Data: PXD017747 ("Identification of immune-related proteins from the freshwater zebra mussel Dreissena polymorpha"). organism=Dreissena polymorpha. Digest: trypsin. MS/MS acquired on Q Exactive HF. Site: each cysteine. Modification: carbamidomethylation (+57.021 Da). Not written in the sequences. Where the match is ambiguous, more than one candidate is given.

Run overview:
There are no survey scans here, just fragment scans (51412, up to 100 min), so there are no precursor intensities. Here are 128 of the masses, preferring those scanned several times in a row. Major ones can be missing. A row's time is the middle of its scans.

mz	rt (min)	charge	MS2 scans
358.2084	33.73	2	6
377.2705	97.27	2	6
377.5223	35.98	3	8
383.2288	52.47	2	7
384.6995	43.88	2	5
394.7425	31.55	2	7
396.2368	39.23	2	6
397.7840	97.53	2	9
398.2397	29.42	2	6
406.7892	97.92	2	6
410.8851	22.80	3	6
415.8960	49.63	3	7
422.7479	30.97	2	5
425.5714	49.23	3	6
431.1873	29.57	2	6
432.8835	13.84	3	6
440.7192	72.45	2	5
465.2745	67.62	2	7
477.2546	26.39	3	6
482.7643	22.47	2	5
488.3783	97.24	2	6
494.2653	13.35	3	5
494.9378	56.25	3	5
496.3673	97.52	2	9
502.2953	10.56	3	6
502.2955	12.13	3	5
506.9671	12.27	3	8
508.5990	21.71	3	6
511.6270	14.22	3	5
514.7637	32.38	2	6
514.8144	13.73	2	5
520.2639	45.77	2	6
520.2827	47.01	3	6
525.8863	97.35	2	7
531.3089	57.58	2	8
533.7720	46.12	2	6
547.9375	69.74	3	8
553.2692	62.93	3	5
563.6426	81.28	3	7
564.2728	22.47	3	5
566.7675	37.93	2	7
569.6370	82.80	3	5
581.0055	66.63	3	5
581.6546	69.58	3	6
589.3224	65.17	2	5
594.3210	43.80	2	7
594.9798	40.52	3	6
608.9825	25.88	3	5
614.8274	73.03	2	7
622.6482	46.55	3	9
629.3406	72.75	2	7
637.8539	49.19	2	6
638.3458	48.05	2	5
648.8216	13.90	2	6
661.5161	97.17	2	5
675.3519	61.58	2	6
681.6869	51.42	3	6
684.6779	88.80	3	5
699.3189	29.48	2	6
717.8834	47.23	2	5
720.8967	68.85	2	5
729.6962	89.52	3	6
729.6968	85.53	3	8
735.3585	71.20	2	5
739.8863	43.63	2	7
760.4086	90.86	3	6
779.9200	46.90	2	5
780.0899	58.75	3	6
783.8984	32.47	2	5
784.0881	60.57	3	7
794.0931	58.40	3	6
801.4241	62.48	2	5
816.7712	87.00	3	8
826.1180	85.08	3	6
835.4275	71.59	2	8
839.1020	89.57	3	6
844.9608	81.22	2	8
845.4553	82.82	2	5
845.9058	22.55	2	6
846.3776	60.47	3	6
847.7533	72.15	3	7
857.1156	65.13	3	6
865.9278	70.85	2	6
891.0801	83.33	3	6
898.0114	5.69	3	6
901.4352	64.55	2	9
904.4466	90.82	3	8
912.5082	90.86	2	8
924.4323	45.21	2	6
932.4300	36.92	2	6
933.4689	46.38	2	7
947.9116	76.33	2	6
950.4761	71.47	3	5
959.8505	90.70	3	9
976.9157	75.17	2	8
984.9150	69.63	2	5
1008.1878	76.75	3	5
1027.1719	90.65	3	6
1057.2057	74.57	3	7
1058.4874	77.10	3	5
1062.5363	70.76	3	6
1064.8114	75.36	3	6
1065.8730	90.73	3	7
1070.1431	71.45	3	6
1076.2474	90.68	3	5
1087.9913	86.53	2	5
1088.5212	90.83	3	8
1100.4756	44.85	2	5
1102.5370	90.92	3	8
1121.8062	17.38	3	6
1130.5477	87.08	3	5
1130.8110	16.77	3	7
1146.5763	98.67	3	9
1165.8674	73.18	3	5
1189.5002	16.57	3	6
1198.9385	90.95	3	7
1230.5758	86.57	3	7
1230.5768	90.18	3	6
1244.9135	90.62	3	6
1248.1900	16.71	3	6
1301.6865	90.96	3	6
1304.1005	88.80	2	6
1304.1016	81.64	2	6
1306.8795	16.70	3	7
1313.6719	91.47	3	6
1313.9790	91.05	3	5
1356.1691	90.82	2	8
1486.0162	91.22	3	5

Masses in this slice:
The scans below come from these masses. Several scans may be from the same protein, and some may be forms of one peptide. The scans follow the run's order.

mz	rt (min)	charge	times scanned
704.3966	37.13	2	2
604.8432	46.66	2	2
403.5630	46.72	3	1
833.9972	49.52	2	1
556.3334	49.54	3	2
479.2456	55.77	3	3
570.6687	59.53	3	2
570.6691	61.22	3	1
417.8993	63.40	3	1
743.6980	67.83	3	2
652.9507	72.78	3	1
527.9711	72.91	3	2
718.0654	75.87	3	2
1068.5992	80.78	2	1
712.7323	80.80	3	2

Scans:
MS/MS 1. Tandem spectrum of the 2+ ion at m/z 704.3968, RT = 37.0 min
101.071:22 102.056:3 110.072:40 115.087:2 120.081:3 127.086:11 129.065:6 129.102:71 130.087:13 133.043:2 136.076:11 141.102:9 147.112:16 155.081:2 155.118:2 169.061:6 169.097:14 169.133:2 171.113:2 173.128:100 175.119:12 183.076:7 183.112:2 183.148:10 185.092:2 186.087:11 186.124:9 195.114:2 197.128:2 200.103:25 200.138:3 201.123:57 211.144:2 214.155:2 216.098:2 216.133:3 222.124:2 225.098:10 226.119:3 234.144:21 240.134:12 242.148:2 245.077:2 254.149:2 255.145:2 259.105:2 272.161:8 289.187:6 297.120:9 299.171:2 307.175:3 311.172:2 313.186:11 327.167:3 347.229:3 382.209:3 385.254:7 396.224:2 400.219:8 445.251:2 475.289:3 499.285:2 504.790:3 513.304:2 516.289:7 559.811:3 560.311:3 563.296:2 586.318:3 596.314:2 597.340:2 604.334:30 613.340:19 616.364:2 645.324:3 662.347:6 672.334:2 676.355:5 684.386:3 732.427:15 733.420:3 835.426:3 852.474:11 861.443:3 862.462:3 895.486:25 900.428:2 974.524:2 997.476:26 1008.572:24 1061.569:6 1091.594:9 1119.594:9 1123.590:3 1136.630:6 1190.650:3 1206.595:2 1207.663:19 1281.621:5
Best match: TVAQLYKEQLSK
Probability correct: 99%
From: Myosin motor domain-containing protein (DPMN_026642, A0A9D4RDQ0)
Peak identities:
m/z 173.13: a2
m/z 129.10: y1-H2O
m/z 201.12: b2
m/z 604.33: y5
m/z 895.49: y7
m/z 200.10: int AQ
m/z 1008.57: y8
m/z 101.07: Q immonium
m/z 234.14: y2
m/z 1207.66: y10
m/z 147.11: y1
m/z 732.43: y6
m/z 130.09: y1-NH3
m/z 313.19: int AQL
m/z 136.08: Y immonium
m/z 1119.59: y9-NH3
m/z 272.16: b3
m/z 400.22: b4
m/z 1136.63: y9
m/z 1061.57: b9
m/z 475.29: y4
m/z 586.32: y5-H2O
m/z 382.21: b4-H2O
m/z 347.23: y3
m/z 560.31: y9-NH3++
m/z 102.06: E immonium
m/z 504.79: y8++
m/z 216.13: y2-H2O
m/z 1190.65: y10-NH3
m/z 559.81: y9-H2O++
m/z 499.29: int KEQL
m/z 254.15: b3-H2O
m/z 242.15: int QL
m/z 214.16: int QL-CO
m/z 171.11: int VA
m/z 513.30: b5
m/z 299.17: int VAQ
m/z 183.11: b2-H2O

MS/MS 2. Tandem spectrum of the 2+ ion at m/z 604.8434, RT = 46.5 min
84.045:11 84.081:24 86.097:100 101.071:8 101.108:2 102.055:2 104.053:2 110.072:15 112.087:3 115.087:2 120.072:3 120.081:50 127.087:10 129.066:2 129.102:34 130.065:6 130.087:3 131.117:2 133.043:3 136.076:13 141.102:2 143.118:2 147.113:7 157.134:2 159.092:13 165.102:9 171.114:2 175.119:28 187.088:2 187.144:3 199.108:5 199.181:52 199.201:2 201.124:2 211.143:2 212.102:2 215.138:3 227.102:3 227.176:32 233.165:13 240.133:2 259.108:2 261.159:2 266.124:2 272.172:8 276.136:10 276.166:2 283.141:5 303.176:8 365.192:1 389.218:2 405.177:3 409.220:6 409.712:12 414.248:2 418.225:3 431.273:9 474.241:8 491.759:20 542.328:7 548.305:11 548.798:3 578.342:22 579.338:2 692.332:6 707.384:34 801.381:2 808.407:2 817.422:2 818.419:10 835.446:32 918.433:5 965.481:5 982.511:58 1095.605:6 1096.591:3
Best match: ILFQEFKQR
Probability correct: 99%
From: Myosin motor domain-containing protein (DPMN_026642, A0A9D4RDQ0)
Peak identities:
m/z 86.10: L/I immonium
m/z 982.51: y7
m/z 199.18: a2
m/z 120.08: F immonium
m/z 707.38: y5
m/z 835.45: y6
m/z 227.18: b2
m/z 175.12: y1
m/z 84.08: K-NH3 immonium
m/z 578.34: y4
m/z 491.76: y7++
m/z 233.17: int LF-CO
m/z 409.71: y6-NH3++
m/z 84.05: E-H2O immonium
m/z 548.31: y8++
m/z 276.14: int FQ
m/z 818.42: y6-NH3
m/z 431.27: y3
m/z 303.18: y2
m/z 101.07: Q immonium
m/z 409.22: y6-H2O++
m/z 1095.61: y8
m/z 965.48: y7-NH3
m/z 418.23: y6++
m/z 405.18: int FQE
m/z 112.09: R-NH3 immonium
m/z 102.06: E immonium
m/z 261.16: int LF
m/z 101.11: K immonium
m/z 389.22: int LFQ
m/z 414.25: y3-NH3

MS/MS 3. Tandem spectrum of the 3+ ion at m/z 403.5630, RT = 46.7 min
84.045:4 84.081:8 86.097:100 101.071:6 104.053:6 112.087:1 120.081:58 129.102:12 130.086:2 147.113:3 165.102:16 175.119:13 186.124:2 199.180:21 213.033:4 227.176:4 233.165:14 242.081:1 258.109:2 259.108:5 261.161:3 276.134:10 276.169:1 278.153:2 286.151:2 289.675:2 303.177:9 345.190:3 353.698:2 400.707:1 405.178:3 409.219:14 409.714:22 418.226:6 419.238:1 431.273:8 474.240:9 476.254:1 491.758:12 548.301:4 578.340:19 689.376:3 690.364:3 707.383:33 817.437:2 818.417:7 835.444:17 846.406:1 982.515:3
The same neutral mass as scan 2, in a different charge state and at about the same time. The peaks in common include that scan's y3, y4, y5, y6, y6++, y7, y7++ and y8++.
Best match: ILFQEFKQR
Probability correct: 99%
From: Myosin motor domain-containing protein (DPMN_026642, A0A9D4RDQ0)
Peak identities:
m/z 86.10: L/I immonium
m/z 120.08: F immonium
m/z 707.38: y5
m/z 409.71: y6-NH3++
m/z 199.18: a2
m/z 578.34: y4
m/z 835.44: y6
m/z 233.17: int LF-CO
m/z 409.22: y6-H2O++
m/z 175.12: y1
m/z 491.76: y7++
m/z 276.13: int FQ
m/z 303.18: y2
m/z 431.27: y3
m/z 84.08: K-NH3 immonium
m/z 818.42: y6-NH3
m/z 418.23: y6++
m/z 101.07: Q immonium
m/z 548.30: y8++
m/z 227.18: b2
m/z 84.05: E-H2O immonium
m/z 982.52: y7
m/z 345.19: y5-H2O++
m/z 261.16: int LF
m/z 405.18: int FQE
m/z 690.36: y5-NH3
m/z 689.38: y5-H2O
m/z 258.11: int QE
m/z 289.68: y4++
m/z 817.44: y6-H2O
m/z 286.15: y2-NH3
m/z 112.09: R-NH3 immonium
m/z 276.17: int FK

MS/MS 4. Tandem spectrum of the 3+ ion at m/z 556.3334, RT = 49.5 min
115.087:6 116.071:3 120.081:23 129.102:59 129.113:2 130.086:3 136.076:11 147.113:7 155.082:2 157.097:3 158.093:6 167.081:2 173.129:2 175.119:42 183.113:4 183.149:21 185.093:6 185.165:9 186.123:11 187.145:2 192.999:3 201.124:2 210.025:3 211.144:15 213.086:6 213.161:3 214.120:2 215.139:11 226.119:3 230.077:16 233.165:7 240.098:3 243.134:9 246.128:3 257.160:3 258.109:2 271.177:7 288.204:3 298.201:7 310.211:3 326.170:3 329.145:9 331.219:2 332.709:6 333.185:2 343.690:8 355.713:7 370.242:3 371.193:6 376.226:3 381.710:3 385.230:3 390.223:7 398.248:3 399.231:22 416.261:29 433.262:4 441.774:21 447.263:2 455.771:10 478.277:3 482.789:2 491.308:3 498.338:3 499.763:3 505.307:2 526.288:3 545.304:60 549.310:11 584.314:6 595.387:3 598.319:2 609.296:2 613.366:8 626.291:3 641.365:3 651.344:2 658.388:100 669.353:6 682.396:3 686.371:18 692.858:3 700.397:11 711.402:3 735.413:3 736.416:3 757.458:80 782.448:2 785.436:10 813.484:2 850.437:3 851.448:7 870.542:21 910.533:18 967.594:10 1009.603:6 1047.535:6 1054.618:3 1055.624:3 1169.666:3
Best match: KAGKIDSPLVLEQLR
Probability correct: 99%
From: Myosin motor domain-containing protein (DPMN_026642, A0A9D4RDQ0)
Peak identities:
m/z 658.39: y5
m/z 757.46: y6
m/z 545.30: y4
m/z 175.12: y1
m/z 416.26: y3
m/z 120.08: b3-H2O++
m/z 399.23: b8++
m/z 870.54: y7
m/z 183.15: int PL-CO
m/z 910.53: b9
m/z 211.14: int PL
m/z 186.12: int GK
m/z 700.40: b7
m/z 215.14: int LE-CO
m/z 967.59: y8
m/z 455.77: b9++
m/z 243.13: int LE
m/z 185.17: int LV-CO
m/z 613.37: b6
m/z 390.22: b8-H2O++
m/z 271.18: y2-NH3
m/z 158.09: y1-NH3
m/z 371.19: int LEQ
m/z 1009.60: b10
m/z 185.09: int SP
m/z 183.11: b2-NH3
m/z 641.37: y5-NH3
m/z 288.20: y2
m/z 257.16: b3
m/z 157.10: int SP-CO
m/z 498.34: b5
m/z 1169.67: y10
m/z 398.25: y3-H2O
m/z 310.21: int PLV
m/z 682.40: b7-H2O
m/z 213.16: int LV
m/z 1055.62: y9 13C
m/z 240.10: int EQ-H2O
m/z 1054.62: y9
m/z 370.24: int AGKI
m/z 129.11: R immonium
m/z 258.11: int EQ
m/z 505.31: b10++
m/z 447.26: b9-NH3++
m/z 167.08: int SP-H2O

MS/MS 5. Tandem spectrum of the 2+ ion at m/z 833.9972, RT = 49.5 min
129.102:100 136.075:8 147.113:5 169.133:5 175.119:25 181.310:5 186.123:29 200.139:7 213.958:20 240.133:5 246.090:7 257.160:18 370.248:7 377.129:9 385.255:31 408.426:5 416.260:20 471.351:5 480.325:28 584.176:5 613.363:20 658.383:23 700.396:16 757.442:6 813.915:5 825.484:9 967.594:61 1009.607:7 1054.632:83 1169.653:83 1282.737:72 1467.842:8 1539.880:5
Same neutral mass as scan 4, in a different charge state and at about the same time. Shared peaks include that scan's b10, y1, y3, y5, y6, y8, y9 and y10.
Best match: KAGKIDSPLVLEQLR
Probability correct: 99%
From: Myosin motor domain-containing protein (DPMN_026642, A0A9D4RDQ0)
Peak identities:
m/z 1169.65: y10
m/z 1054.63: y9
m/z 1282.74: y11
m/z 967.59: y8
m/z 385.26: b4
m/z 186.12: int GK
m/z 480.33: b5-H2O
m/z 175.12: y1
m/z 658.38: y5
m/z 613.36: b6
m/z 416.26: y3
m/z 257.16: b3
m/z 700.40: b7
m/z 825.48: parent-NH3++
m/z 1467.84: y13
m/z 1009.61: b10
m/z 200.14: b2
m/z 757.44: y6
m/z 240.13: b3-NH3

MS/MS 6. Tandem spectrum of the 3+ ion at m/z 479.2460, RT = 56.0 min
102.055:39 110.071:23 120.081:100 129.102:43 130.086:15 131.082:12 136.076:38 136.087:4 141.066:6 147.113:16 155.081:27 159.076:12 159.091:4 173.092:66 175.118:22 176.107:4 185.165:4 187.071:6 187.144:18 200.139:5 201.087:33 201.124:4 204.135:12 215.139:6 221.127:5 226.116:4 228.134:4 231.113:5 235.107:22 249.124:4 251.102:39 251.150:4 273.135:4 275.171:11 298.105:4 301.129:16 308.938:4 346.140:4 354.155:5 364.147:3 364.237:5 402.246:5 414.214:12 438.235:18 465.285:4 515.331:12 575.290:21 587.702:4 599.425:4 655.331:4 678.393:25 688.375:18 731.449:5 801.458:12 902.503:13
Best match: AEADFTLIHYAGK
Probability correct: 99%
From: Myosin motor domain-containing protein (DPMN_026642, A0A9D4RDQ0)
Peak identities:
m/z 120.08: F immonium
m/z 173.09: a2
m/z 129.10: y1-H2O
m/z 102.06: E immonium
m/z 136.08: Y immonium
m/z 201.09: b2
m/z 110.07: H immonium
m/z 235.11: int YA
m/z 575.29: y5
m/z 187.14: int TL-CO
m/z 438.24: y4
m/z 688.38: y6
m/z 147.11: y1
m/z 301.13: int HY
m/z 130.09: y1-NH3
m/z 902.50: y8
m/z 801.46: y7
m/z 204.14: y2
m/z 414.21: int IHY
m/z 159.08: int AD-CO
m/z 275.17: y3
m/z 187.07: int AD
m/z 215.14: int TL
m/z 231.11: int FT-H2O
m/z 221.13: int FT-CO
m/z 364.24: int LIH
m/z 251.15: int IH
m/z 249.12: int FT
m/z 273.14: int HY-CO
m/z 346.14: int DFT-H2O
m/z 465.29: int TLIH
m/z 364.15: int DFT

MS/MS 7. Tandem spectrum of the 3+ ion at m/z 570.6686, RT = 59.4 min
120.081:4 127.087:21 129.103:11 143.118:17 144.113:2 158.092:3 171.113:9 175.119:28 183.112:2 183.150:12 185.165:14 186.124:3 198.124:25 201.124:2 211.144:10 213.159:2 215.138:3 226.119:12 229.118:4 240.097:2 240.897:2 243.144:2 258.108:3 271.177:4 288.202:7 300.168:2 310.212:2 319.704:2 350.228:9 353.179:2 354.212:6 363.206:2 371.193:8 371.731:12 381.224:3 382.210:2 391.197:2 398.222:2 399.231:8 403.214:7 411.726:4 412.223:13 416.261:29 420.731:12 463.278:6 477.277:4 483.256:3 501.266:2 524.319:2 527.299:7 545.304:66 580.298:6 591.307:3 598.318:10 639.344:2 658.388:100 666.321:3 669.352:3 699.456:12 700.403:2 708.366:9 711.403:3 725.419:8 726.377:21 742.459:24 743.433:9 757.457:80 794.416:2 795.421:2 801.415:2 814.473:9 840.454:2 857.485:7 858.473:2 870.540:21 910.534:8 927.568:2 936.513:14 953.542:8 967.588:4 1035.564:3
Against scan 5, the neutral mass is about 43.00 Da heavier. Shared peaks include scan 5's y1, y3, y5, y6 and y8.
Best match: KAGK[+43.0058]IDSPLVLEQLR
Probability correct: 55%
Also possible: K[+43.0058]AGKIDSPLVLEQLR (15%); [+43.0058]-KAGKIDSPLVLEQLR (15%)
The fragments leave the site open.
From: Myosin motor domain-containing protein (DPMN_026642, A0A9D4RDQ0)
Peak identities under the best match:
m/z 658.39: y5
m/z 757.46: y6
m/z 545.30: y4
m/z 416.26: y3
m/z 175.12: y1
m/z 870.54: y7
m/z 726.38: b7-NH3
m/z 185.17: int LV-CO
m/z 936.51: b9-NH3
m/z 412.22: b8-NH3++
m/z 420.73: b8++
m/z 183.15: int PL-CO
m/z 211.14: int PL
m/z 953.54: b9
m/z 399.23: y3-NH3
m/z 371.19: int LEQ
m/z 288.20: y2
m/z 527.30: y4-H2O
m/z 229.12: int ID
m/z 271.18: b5++
m/z 477.28: b9++
m/z 967.59: y8
m/z 411.73: b8-H2O++
m/z 120.08: b3-H2O++
m/z 258.11: int EQ
m/z 158.09: y1-NH3
m/z 240.10: int EQ-H2O
m/z 213.16: int LV
m/z 353.18: int LEQ-H2O
m/z 840.45: b8
m/z 524.32: b5-NH3
m/z 310.21: int PLV
m/z 639.34: b6-NH3
m/z 300.17: int AGK[+43.0058]
m/z 183.11: b2-NH3
m/z 201.12: int ID-CO

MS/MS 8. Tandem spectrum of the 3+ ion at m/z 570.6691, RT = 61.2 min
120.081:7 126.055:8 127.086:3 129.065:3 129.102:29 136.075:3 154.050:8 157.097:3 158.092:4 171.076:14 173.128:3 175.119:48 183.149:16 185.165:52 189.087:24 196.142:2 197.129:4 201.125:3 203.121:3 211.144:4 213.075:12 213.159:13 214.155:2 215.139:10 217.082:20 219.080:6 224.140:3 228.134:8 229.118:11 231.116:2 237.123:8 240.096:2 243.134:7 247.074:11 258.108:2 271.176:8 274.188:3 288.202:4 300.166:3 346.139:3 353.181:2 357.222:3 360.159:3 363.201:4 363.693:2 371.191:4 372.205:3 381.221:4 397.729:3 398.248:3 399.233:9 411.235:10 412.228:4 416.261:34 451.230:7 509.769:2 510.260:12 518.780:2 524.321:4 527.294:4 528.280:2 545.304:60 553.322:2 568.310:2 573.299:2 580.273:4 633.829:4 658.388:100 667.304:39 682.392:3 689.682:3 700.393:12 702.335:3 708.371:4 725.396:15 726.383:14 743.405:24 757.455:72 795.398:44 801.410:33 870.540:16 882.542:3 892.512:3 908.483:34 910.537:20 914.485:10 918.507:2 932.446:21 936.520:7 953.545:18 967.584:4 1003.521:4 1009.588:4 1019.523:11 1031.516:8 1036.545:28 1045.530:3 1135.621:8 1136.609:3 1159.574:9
Against scan 5, this peptide measures about 43.01 Da heavier. Recurring here: that scan's y1, y3, y5, y6 and y8. Shifted by that mass: that scan's b7 to 743.41.
Best match: KAGK[+43.0058]IDSPLVLEQLR
Probability correct: 65%
Also possible: K[+43.0058]AGKIDSPLVLEQLR (20%); something else (15%)
The fragments leave the site open.
From: Myosin motor domain-containing protein (DPMN_026642, A0A9D4RDQ0)
Peak identities under the best match:
m/z 658.39: y5
m/z 757.46: y6
m/z 545.30: y4
m/z 185.17: int LV-CO
m/z 175.12: y1
m/z 416.26: y3
m/z 743.41: b7
m/z 953.55: b9
m/z 870.54: y7
m/z 183.15: int PL-CO
m/z 725.40: b7-H2O
m/z 726.38: b7-NH3
m/z 213.16: int LV
m/z 229.12: int ID
m/z 215.14: int LE-CO
m/z 411.24: b4-NH3
m/z 399.23: y3-NH3
m/z 271.18: b5++
m/z 936.52: b9-NH3
m/z 243.13: int LE
m/z 211.14: int PL
m/z 158.09: y1-NH3
m/z 371.19: int LEQ
m/z 524.32: b5-NH3
m/z 527.29: y4-H2O
m/z 288.20: y2
m/z 363.20: b7-H2O++
m/z 967.58: y8
m/z 129.07: int AG
m/z 398.25: y3-H2O
m/z 201.13: int ID-CO
m/z 372.21: b7++
m/z 300.17: int AGK[+43.0058]
m/z 353.18: int LEQ-H2O
m/z 528.28: y4-NH3
m/z 363.69: b7-NH3++
m/z 258.11: int EQ
m/z 240.10: int EQ-H2O

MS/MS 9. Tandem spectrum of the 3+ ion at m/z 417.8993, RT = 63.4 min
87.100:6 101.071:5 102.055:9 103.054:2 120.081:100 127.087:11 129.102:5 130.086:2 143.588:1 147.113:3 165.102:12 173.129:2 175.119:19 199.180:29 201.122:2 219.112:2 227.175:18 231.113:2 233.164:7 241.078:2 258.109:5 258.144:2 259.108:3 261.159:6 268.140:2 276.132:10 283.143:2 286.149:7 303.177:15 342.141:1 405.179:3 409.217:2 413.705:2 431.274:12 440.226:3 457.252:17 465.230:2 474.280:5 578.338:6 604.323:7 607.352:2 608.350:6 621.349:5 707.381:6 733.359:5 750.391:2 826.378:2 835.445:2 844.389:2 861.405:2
Compared with scan 2, this peptide measures about 43.00 Da heavier. Recurring here: that scan's b2, y1 and y2. Shifted by that mass: scan 2's y3 to 474.28, y4 to 621.35, y5 to 750.39.
Best match: ILFQEFK[+43.0058]QR
Probability correct: 90%
From: Myosin motor domain-containing protein (DPMN_026642, A0A9D4RDQ0)
Peak identities:
m/z 120.08: F immonium
m/z 199.18: a2
m/z 175.12: y1
m/z 227.18: b2
m/z 457.25: y3-NH3
m/z 303.18: y2
m/z 276.13: int FQ
m/z 102.06: E immonium
m/z 604.32: y4-NH3
m/z 233.16: int LF-CO
m/z 286.15: y2-NH3
m/z 261.16: int LF
m/z 733.36: y5-NH3
m/z 258.11: int QE
m/z 621.35: y4
m/z 101.07: Q immonium
m/z 474.28: y3
m/z 405.18: int FQE
m/z 750.39: y5

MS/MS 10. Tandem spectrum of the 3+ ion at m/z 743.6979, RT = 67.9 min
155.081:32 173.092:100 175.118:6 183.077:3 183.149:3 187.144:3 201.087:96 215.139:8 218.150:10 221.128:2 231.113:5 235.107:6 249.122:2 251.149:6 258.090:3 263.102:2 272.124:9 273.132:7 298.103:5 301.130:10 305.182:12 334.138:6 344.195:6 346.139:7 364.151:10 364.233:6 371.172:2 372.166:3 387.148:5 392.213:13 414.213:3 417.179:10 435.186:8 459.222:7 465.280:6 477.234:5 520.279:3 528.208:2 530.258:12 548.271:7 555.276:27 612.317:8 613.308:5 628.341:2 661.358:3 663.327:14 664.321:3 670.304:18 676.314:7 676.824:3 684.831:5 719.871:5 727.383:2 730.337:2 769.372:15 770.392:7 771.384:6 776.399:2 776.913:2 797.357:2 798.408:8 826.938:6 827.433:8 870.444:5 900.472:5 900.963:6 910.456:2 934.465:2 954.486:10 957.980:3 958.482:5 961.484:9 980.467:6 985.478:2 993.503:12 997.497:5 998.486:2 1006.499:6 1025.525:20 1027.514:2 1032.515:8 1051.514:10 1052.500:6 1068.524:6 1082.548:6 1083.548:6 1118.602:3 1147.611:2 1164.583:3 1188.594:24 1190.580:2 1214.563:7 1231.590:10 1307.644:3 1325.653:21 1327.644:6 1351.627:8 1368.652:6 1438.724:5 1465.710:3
Best match: not identified

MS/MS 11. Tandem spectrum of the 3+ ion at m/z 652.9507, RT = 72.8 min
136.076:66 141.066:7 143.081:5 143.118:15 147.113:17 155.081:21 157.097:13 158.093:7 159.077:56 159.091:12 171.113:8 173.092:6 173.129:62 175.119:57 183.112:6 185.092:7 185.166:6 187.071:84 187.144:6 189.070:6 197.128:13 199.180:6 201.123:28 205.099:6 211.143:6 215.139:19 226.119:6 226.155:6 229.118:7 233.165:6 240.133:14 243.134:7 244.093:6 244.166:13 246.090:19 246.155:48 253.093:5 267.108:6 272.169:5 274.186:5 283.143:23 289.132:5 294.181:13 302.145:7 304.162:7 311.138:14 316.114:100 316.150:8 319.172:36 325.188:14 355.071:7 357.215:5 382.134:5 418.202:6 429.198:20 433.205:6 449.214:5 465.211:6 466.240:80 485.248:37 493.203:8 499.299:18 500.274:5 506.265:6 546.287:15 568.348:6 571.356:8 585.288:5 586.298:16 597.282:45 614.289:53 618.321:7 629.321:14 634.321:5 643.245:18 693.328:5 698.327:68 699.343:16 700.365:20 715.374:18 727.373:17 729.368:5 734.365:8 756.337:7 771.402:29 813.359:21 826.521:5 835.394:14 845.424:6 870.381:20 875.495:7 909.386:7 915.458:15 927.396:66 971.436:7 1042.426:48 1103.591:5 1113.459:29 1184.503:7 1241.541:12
Best match: DAEIVGMGAADGGDTMFGSR
Probability correct: 99%
From: Myosin motor domain-containing protein (DPMN_026642, A0A9D4RDQ0)
Peak identities:
m/z 316.11: b3
m/z 187.07: b2
m/z 466.24: y4
m/z 698.33: y6
m/z 927.40: y9
m/z 175.12: y1
m/z 159.08: a2
m/z 1042.43: y10
m/z 597.28: y5
m/z 319.17: y3
m/z 1113.46: y11
m/z 813.36: y7
m/z 870.38: y8
m/z 429.20: b4
m/z 215.14: int EI-CO
m/z 246.09: int GMG
m/z 157.10: int VG
m/z 243.13: int EI
m/z 302.15: y3-NH3
m/z 158.09: y1-NH3
m/z 1184.50: y12
m/z 909.39: y9-H2O
m/z 189.07: int GM
m/z 205.10: int FG
m/z 244.09: int ADG
m/z 585.29: b6
m/z 143.08: int AA
m/z 449.21: y4-NH3

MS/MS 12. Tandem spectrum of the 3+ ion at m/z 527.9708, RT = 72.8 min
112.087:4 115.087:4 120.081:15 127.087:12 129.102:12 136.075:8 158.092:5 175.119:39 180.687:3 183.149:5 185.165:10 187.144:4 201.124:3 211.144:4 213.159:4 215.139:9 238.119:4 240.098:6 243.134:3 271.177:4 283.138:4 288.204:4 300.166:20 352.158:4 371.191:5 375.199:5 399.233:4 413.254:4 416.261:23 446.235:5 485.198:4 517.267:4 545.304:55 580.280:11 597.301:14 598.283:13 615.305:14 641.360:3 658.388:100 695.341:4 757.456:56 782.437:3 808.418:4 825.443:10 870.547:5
Best match: [+43.0058]-AGKIDSPLVLEQLR
Probability correct: 45%
Also possible: AGK[+43.0058]IDSPLVLEQLR (40%)
The fragments leave the site open.
From: Myosin motor domain-containing protein (DPMN_026642, A0A9D4RDQ0)
Peak identities under the best match:
m/z 658.39: y5
m/z 757.46: y6
m/z 545.30: y4
m/z 175.12: y1
m/z 416.26: y3
m/z 300.17: b3
m/z 597.30: b6-H2O
m/z 615.31: b6
m/z 598.28: b6-NH3
m/z 825.44: b8
m/z 185.17: int LV-CO
m/z 215.14: int LE-CO
m/z 183.15: int PL-CO
m/z 870.55: y7
m/z 158.09: y1-NH3
m/z 371.19: int LEQ
m/z 399.23: y3-NH3
m/z 808.42: b8-NH3
m/z 271.18: y2-NH3
m/z 211.14: int PL
m/z 413.25: b4
m/z 695.34: b7-NH3
m/z 112.09: R-NH3 immonium
m/z 283.14: b3-NH3
m/z 288.20: y2
m/z 213.16: int LV
m/z 641.36: y5-NH3
m/z 243.13: int LE

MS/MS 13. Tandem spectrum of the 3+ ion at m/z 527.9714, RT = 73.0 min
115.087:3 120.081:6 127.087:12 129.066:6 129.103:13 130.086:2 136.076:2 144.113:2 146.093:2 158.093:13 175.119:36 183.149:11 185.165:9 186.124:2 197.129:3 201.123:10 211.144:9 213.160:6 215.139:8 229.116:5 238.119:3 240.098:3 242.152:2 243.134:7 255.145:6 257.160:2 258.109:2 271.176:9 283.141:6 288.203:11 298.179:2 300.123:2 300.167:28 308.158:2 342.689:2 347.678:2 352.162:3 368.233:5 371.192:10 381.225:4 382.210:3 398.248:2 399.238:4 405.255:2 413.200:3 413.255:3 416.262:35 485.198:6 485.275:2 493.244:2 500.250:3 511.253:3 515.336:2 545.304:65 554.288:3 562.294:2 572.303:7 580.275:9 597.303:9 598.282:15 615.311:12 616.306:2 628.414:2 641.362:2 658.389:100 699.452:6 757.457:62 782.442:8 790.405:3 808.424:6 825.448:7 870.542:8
Relative to scan 4, the neutral mass is about 85.09 Da lighter. The peaks in common include scan 4's y1, y2, y3, y4, y5, y6 and y7. Moved by the same mass: that scan's b5 to 413.26 (b4 here), b7 to 615.31 (b6 here), b9 to 825.45 (b8 here).
Best match: AGK[+43.0058]IDSPLVLEQLR
Probability correct: 70%
Also possible: [+43.0058]-AGKIDSPLVLEQLR (15%)
The fragments leave the site open.
From: Myosin motor domain-containing protein (DPMN_026642, A0A9D4RDQ0)
Peak identities under the best match:
m/z 658.39: y5
m/z 545.30: y4
m/z 757.46: y6
m/z 175.12: y1
m/z 416.26: y3
m/z 300.17: b3
m/z 598.28: b6-NH3
m/z 158.09: y1-NH3
m/z 615.31: b6
m/z 183.15: int PL-CO
m/z 288.20: y2
m/z 371.19: int LEQ
m/z 201.12: int ID-CO
m/z 211.14: int PL
m/z 185.17: int LV-CO
m/z 271.18: y2-NH3
m/z 597.30: b6-H2O
m/z 870.54: y7
m/z 215.14: int LE-CO
m/z 825.45: b8
m/z 243.13: int LE
m/z 283.14: b3-NH3
m/z 129.07: b2
m/z 808.42: b8-NH3
m/z 213.16: int LV
m/z 229.12: int ID
m/z 399.24: y3-NH3
m/z 413.26: b4
m/z 511.25: b5-NH3
m/z 240.10: int EQ-H2O
m/z 641.36: y5-NH3
m/z 258.11: int EQ
m/z 347.68: b7-H2O++
m/z 398.25: y3-H2O
m/z 308.16: b6++
m/z 242.15: int QL

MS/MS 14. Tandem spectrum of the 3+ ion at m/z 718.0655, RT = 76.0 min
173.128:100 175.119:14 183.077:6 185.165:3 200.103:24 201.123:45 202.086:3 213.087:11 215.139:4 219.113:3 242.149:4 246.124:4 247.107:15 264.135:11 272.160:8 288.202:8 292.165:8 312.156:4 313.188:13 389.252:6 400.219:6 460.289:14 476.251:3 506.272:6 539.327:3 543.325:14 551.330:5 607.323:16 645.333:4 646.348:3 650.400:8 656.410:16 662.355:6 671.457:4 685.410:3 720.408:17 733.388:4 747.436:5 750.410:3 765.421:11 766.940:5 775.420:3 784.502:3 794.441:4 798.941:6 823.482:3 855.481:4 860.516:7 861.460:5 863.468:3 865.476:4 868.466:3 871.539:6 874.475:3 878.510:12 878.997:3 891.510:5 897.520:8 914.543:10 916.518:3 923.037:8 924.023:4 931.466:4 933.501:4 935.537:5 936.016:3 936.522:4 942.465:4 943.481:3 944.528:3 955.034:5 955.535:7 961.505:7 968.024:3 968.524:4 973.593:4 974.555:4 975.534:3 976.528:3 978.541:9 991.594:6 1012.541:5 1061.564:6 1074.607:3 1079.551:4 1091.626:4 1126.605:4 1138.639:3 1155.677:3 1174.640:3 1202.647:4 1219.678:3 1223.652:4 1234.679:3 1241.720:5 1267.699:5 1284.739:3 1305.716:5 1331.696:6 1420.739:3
Compared with scan 1, this peptide measures about 744.40 Da heavier. Shared peaks include that scan's b2, b3, b4 and b9. Moved by the same mass: that scan's y1 to 891.51 (y7 here), y2 to 978.54 (y8 here), y3 to 1091.63 (y9 here), y4 to 1219.68 (y10 here).
Best match: TVAQLYKEQLSK[+43.0058]LM[+15.9949]ATLR
Probability correct: 90%
From: Myosin motor domain-containing protein (DPMN_026642, A0A9D4RDQ0)
Peak identities:
m/z 173.13: a2
m/z 201.12: b2
m/z 200.10: int AQ
m/z 720.41: y6
m/z 656.41: y6-CH4SO
m/z 607.32: y5
m/z 175.12: y1
m/z 460.29: y4
m/z 543.33: y5-CH4SO
m/z 313.19: int AQL
m/z 914.54: y8-CH4SO
m/z 978.54: y8
m/z 272.16: b3
m/z 292.17: int YK
m/z 288.20: y2
m/z 961.51: y8-NH3
m/z 1061.56: b9
m/z 389.25: y3
m/z 1331.70: y11-NH3
m/z 400.22: b4
m/z 891.51: y7
m/z 933.50: b8
m/z 215.14: int TL
m/z 968.52: y16-NH3++ 13C
m/z 1202.65: y10-NH3
m/z 1091.63: y9
m/z 242.15: int QL
m/z 874.48: y7-NH3
m/z 1219.68: y10
m/z 976.53: y16++
m/z 1074.61: y9-NH3
m/z 1174.64: b10
m/z 868.47: y14-NH3++
m/z 476.25: int AQLY
m/z 968.02: y16-NH3++

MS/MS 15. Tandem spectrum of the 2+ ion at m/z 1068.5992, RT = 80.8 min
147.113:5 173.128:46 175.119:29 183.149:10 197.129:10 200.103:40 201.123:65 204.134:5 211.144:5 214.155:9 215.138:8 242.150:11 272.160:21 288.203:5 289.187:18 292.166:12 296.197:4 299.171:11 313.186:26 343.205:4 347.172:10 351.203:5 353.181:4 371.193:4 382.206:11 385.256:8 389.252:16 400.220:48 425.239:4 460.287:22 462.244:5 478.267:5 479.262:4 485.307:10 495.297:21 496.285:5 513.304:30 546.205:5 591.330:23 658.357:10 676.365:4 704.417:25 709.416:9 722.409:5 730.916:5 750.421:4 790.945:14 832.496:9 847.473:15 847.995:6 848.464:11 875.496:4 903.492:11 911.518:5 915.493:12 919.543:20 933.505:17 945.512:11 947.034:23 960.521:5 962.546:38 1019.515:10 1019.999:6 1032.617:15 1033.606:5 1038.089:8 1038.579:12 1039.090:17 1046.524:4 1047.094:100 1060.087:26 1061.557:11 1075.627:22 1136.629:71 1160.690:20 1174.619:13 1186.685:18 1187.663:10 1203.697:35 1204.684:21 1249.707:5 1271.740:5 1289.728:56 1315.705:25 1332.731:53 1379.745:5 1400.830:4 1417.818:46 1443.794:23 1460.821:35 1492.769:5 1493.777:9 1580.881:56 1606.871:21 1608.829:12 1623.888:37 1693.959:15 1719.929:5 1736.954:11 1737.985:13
Compared with scan 14, this peptide measures about 15.99 Da lighter. Shared peaks include that scan's b3, b4, b8, b9, y1, y2, y3 and y4. Moved by the same mass: scan 14's y5 to 591.33, y6 to 704.42, y8 to 962.55, y9 to 1075.63, y10 to 1203.70.
Best match: TVAQLYKEQLSK[+43.0058]LMATLR
Probability correct: 90%
From: Myosin motor domain-containing protein (DPMN_026642, A0A9D4RDQ0)
Peak identities:
m/z 201.12: b2
m/z 1332.73: y11
m/z 400.22: b4
m/z 173.13: a2
m/z 200.10: int AQ
m/z 962.55: y8
m/z 1623.89: y13
m/z 1460.82: y12
m/z 1203.70: y10
m/z 513.30: b5
m/z 175.12: y1
m/z 313.19: int AQL
m/z 1060.09: parent-NH3++
m/z 1315.71: y11-NH3
m/z 704.42: y6
m/z 1443.79: y12-NH3
m/z 591.33: y5
m/z 460.29: y4
m/z 1075.63: y9
m/z 1606.87: y13-NH3
m/z 495.30: b5-H2O
m/z 272.16: b3
m/z 933.51: b8
m/z 389.25: y3
m/z 915.49: b8-H2O
m/z 292.17: int YK
m/z 299.17: int VAQ
m/z 242.15: int QL
m/z 1061.56: b9
m/z 945.51: y8-NH3
m/z 382.21: b4-H2O
m/z 485.31: a5
m/z 197.13: int TL-H2O
m/z 658.36: b6-H2O
m/z 214.16: int QL-CO
m/z 215.14: int TL
m/z 730.92: y12++
m/z 288.20: y2
m/z 722.41: y12-NH3++
m/z 676.37: b6
m/z 371.19: int EQL
m/z 353.18: int EQL-H2O

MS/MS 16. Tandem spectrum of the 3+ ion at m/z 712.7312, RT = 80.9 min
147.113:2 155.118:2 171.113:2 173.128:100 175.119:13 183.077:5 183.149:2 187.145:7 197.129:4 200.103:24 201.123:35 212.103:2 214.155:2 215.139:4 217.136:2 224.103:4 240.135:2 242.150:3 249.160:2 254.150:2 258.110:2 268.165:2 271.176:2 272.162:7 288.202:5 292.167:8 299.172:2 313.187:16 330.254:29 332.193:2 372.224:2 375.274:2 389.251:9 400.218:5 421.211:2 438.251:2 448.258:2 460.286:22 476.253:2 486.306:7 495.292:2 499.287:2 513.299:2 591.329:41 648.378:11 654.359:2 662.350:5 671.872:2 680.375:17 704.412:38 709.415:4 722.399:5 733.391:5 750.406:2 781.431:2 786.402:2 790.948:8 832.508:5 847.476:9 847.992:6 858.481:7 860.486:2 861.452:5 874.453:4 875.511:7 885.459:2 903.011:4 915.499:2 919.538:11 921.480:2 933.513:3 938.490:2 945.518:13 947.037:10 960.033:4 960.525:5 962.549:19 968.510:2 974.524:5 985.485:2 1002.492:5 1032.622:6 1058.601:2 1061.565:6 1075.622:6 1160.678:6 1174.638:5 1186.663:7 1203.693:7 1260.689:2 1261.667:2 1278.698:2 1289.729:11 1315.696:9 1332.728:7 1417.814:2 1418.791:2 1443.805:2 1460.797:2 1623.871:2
The same neutral mass as scan 15, at another charge and at about the same time. Shared peaks include scan 15's y5, y6, y8, y9, y10, y11, y12 and y13.
Best match: TVAQLYKEQLSK[+43.0058]LMATLR
Probability correct: 90%
From: Myosin motor domain-containing protein (DPMN_026642, A0A9D4RDQ0)
Peak identities:
m/z 173.13: a2
m/z 591.33: y5
m/z 704.41: y6
m/z 201.12: b2
m/z 200.10: int AQ
m/z 460.29: y4
m/z 962.55: y8
m/z 313.19: int AQL
m/z 175.12: y1
m/z 945.52: y8-NH3
m/z 389.25: y3
m/z 1315.70: y11-NH3
m/z 292.17: int YK
m/z 1186.66: y10-NH3
m/z 875.51: y7
m/z 272.16: b3
m/z 1332.73: y11
m/z 1203.69: y10
m/z 187.15: int TL-CO
m/z 858.48: y7-NH3
m/z 1075.62: y9
m/z 1061.57: b9
m/z 722.40: y12-NH3++
m/z 288.20: y2
m/z 1174.64: b10
m/z 400.22: b4
m/z 215.14: int TL
m/z 960.03: y16-NH3++
m/z 197.13: int TL-H2O
m/z 933.51: b8
m/z 242.15: int QL
m/z 1058.60: y9-NH3
m/z 372.22: y3-NH3
m/z 915.50: b8-H2O
m/z 214.16: int QL-CO
m/z 271.18: y2-NH3
m/z 495.29: b5-H2O
m/z 513.30: b5
m/z 476.25: int AQLY
m/z 254.15: b3-H2O
m/z 860.49: y14-NH3++
m/z 1460.80: y12
m/z 299.17: int VAQ
m/z 1443.81: y12-NH3
m/z 258.11: int EQ
m/z 421.21: int YKE
m/z 1623.87: y13
m/z 1261.67: b11
m/z 171.11: int VA
m/z 499.29: int KEQL

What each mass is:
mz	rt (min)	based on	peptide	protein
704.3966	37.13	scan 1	TVAQLYKEQLSK	Myosin motor domain-containing protein (A0A9D4RDQ0)
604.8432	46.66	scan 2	ILFQEFKQR	Myosin motor domain-containing protein (A0A9D4RDQ0)
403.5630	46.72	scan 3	ILFQEFKQR	Myosin motor domain-containing protein (A0A9D4RDQ0)
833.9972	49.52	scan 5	KAGKIDSPLVLEQLR	Myosin motor domain-containing protein (A0A9D4RDQ0)
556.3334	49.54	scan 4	KAGKIDSPLVLEQLR	Myosin motor domain-containing protein (A0A9D4RDQ0)
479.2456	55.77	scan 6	AEADFTLIHYAGK	Myosin motor domain-containing protein (A0A9D4RDQ0)
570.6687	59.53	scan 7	KAGK[+43.0058]IDSPLVLEQLR (site uncertain)	Myosin motor domain-containing protein (A0A9D4RDQ0)
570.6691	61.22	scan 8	KAGK[+43.0058]IDSPLVLEQLR (site uncertain)	Myosin motor domain-containing protein (A0A9D4RDQ0)
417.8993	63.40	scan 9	ILFQEFK[+43.0058]QR	Myosin motor domain-containing protein (A0A9D4RDQ0)
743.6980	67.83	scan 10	unassigned	-
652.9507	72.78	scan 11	DAEIVGMGAADGGDTMFGSR	Myosin motor domain-containing protein (A0A9D4RDQ0)
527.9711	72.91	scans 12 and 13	AGK[+43.0058]IDSPLVLEQLR (site uncertain)	Myosin motor domain-containing protein (A0A9D4RDQ0)
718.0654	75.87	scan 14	TVAQLYKEQLSK[+43.0058]LM[+15.9949]ATLR	Myosin motor domain-containing protein (A0A9D4RDQ0)
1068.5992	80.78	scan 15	TVAQLYKEQLSK[+43.0058]LMATLR	Myosin motor domain-containing protein (A0A9D4RDQ0)
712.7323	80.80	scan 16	TVAQLYKEQLSK[+43.0058]LMATLR	Myosin motor domain-containing protein (A0A9D4RDQ0)

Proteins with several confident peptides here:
- Scans 1, 2, 3, 4, 5, 6, 7, 8, 9, 11, 12, 13, 14, 15 and 16: 7 peptides of Myosin motor domain-containing protein (DPMN_026642, A0A9D4RDQ0). These scans cover residues 468-480, 518-537, 545-562, 579-593 and 612-620 of its 1856 residues.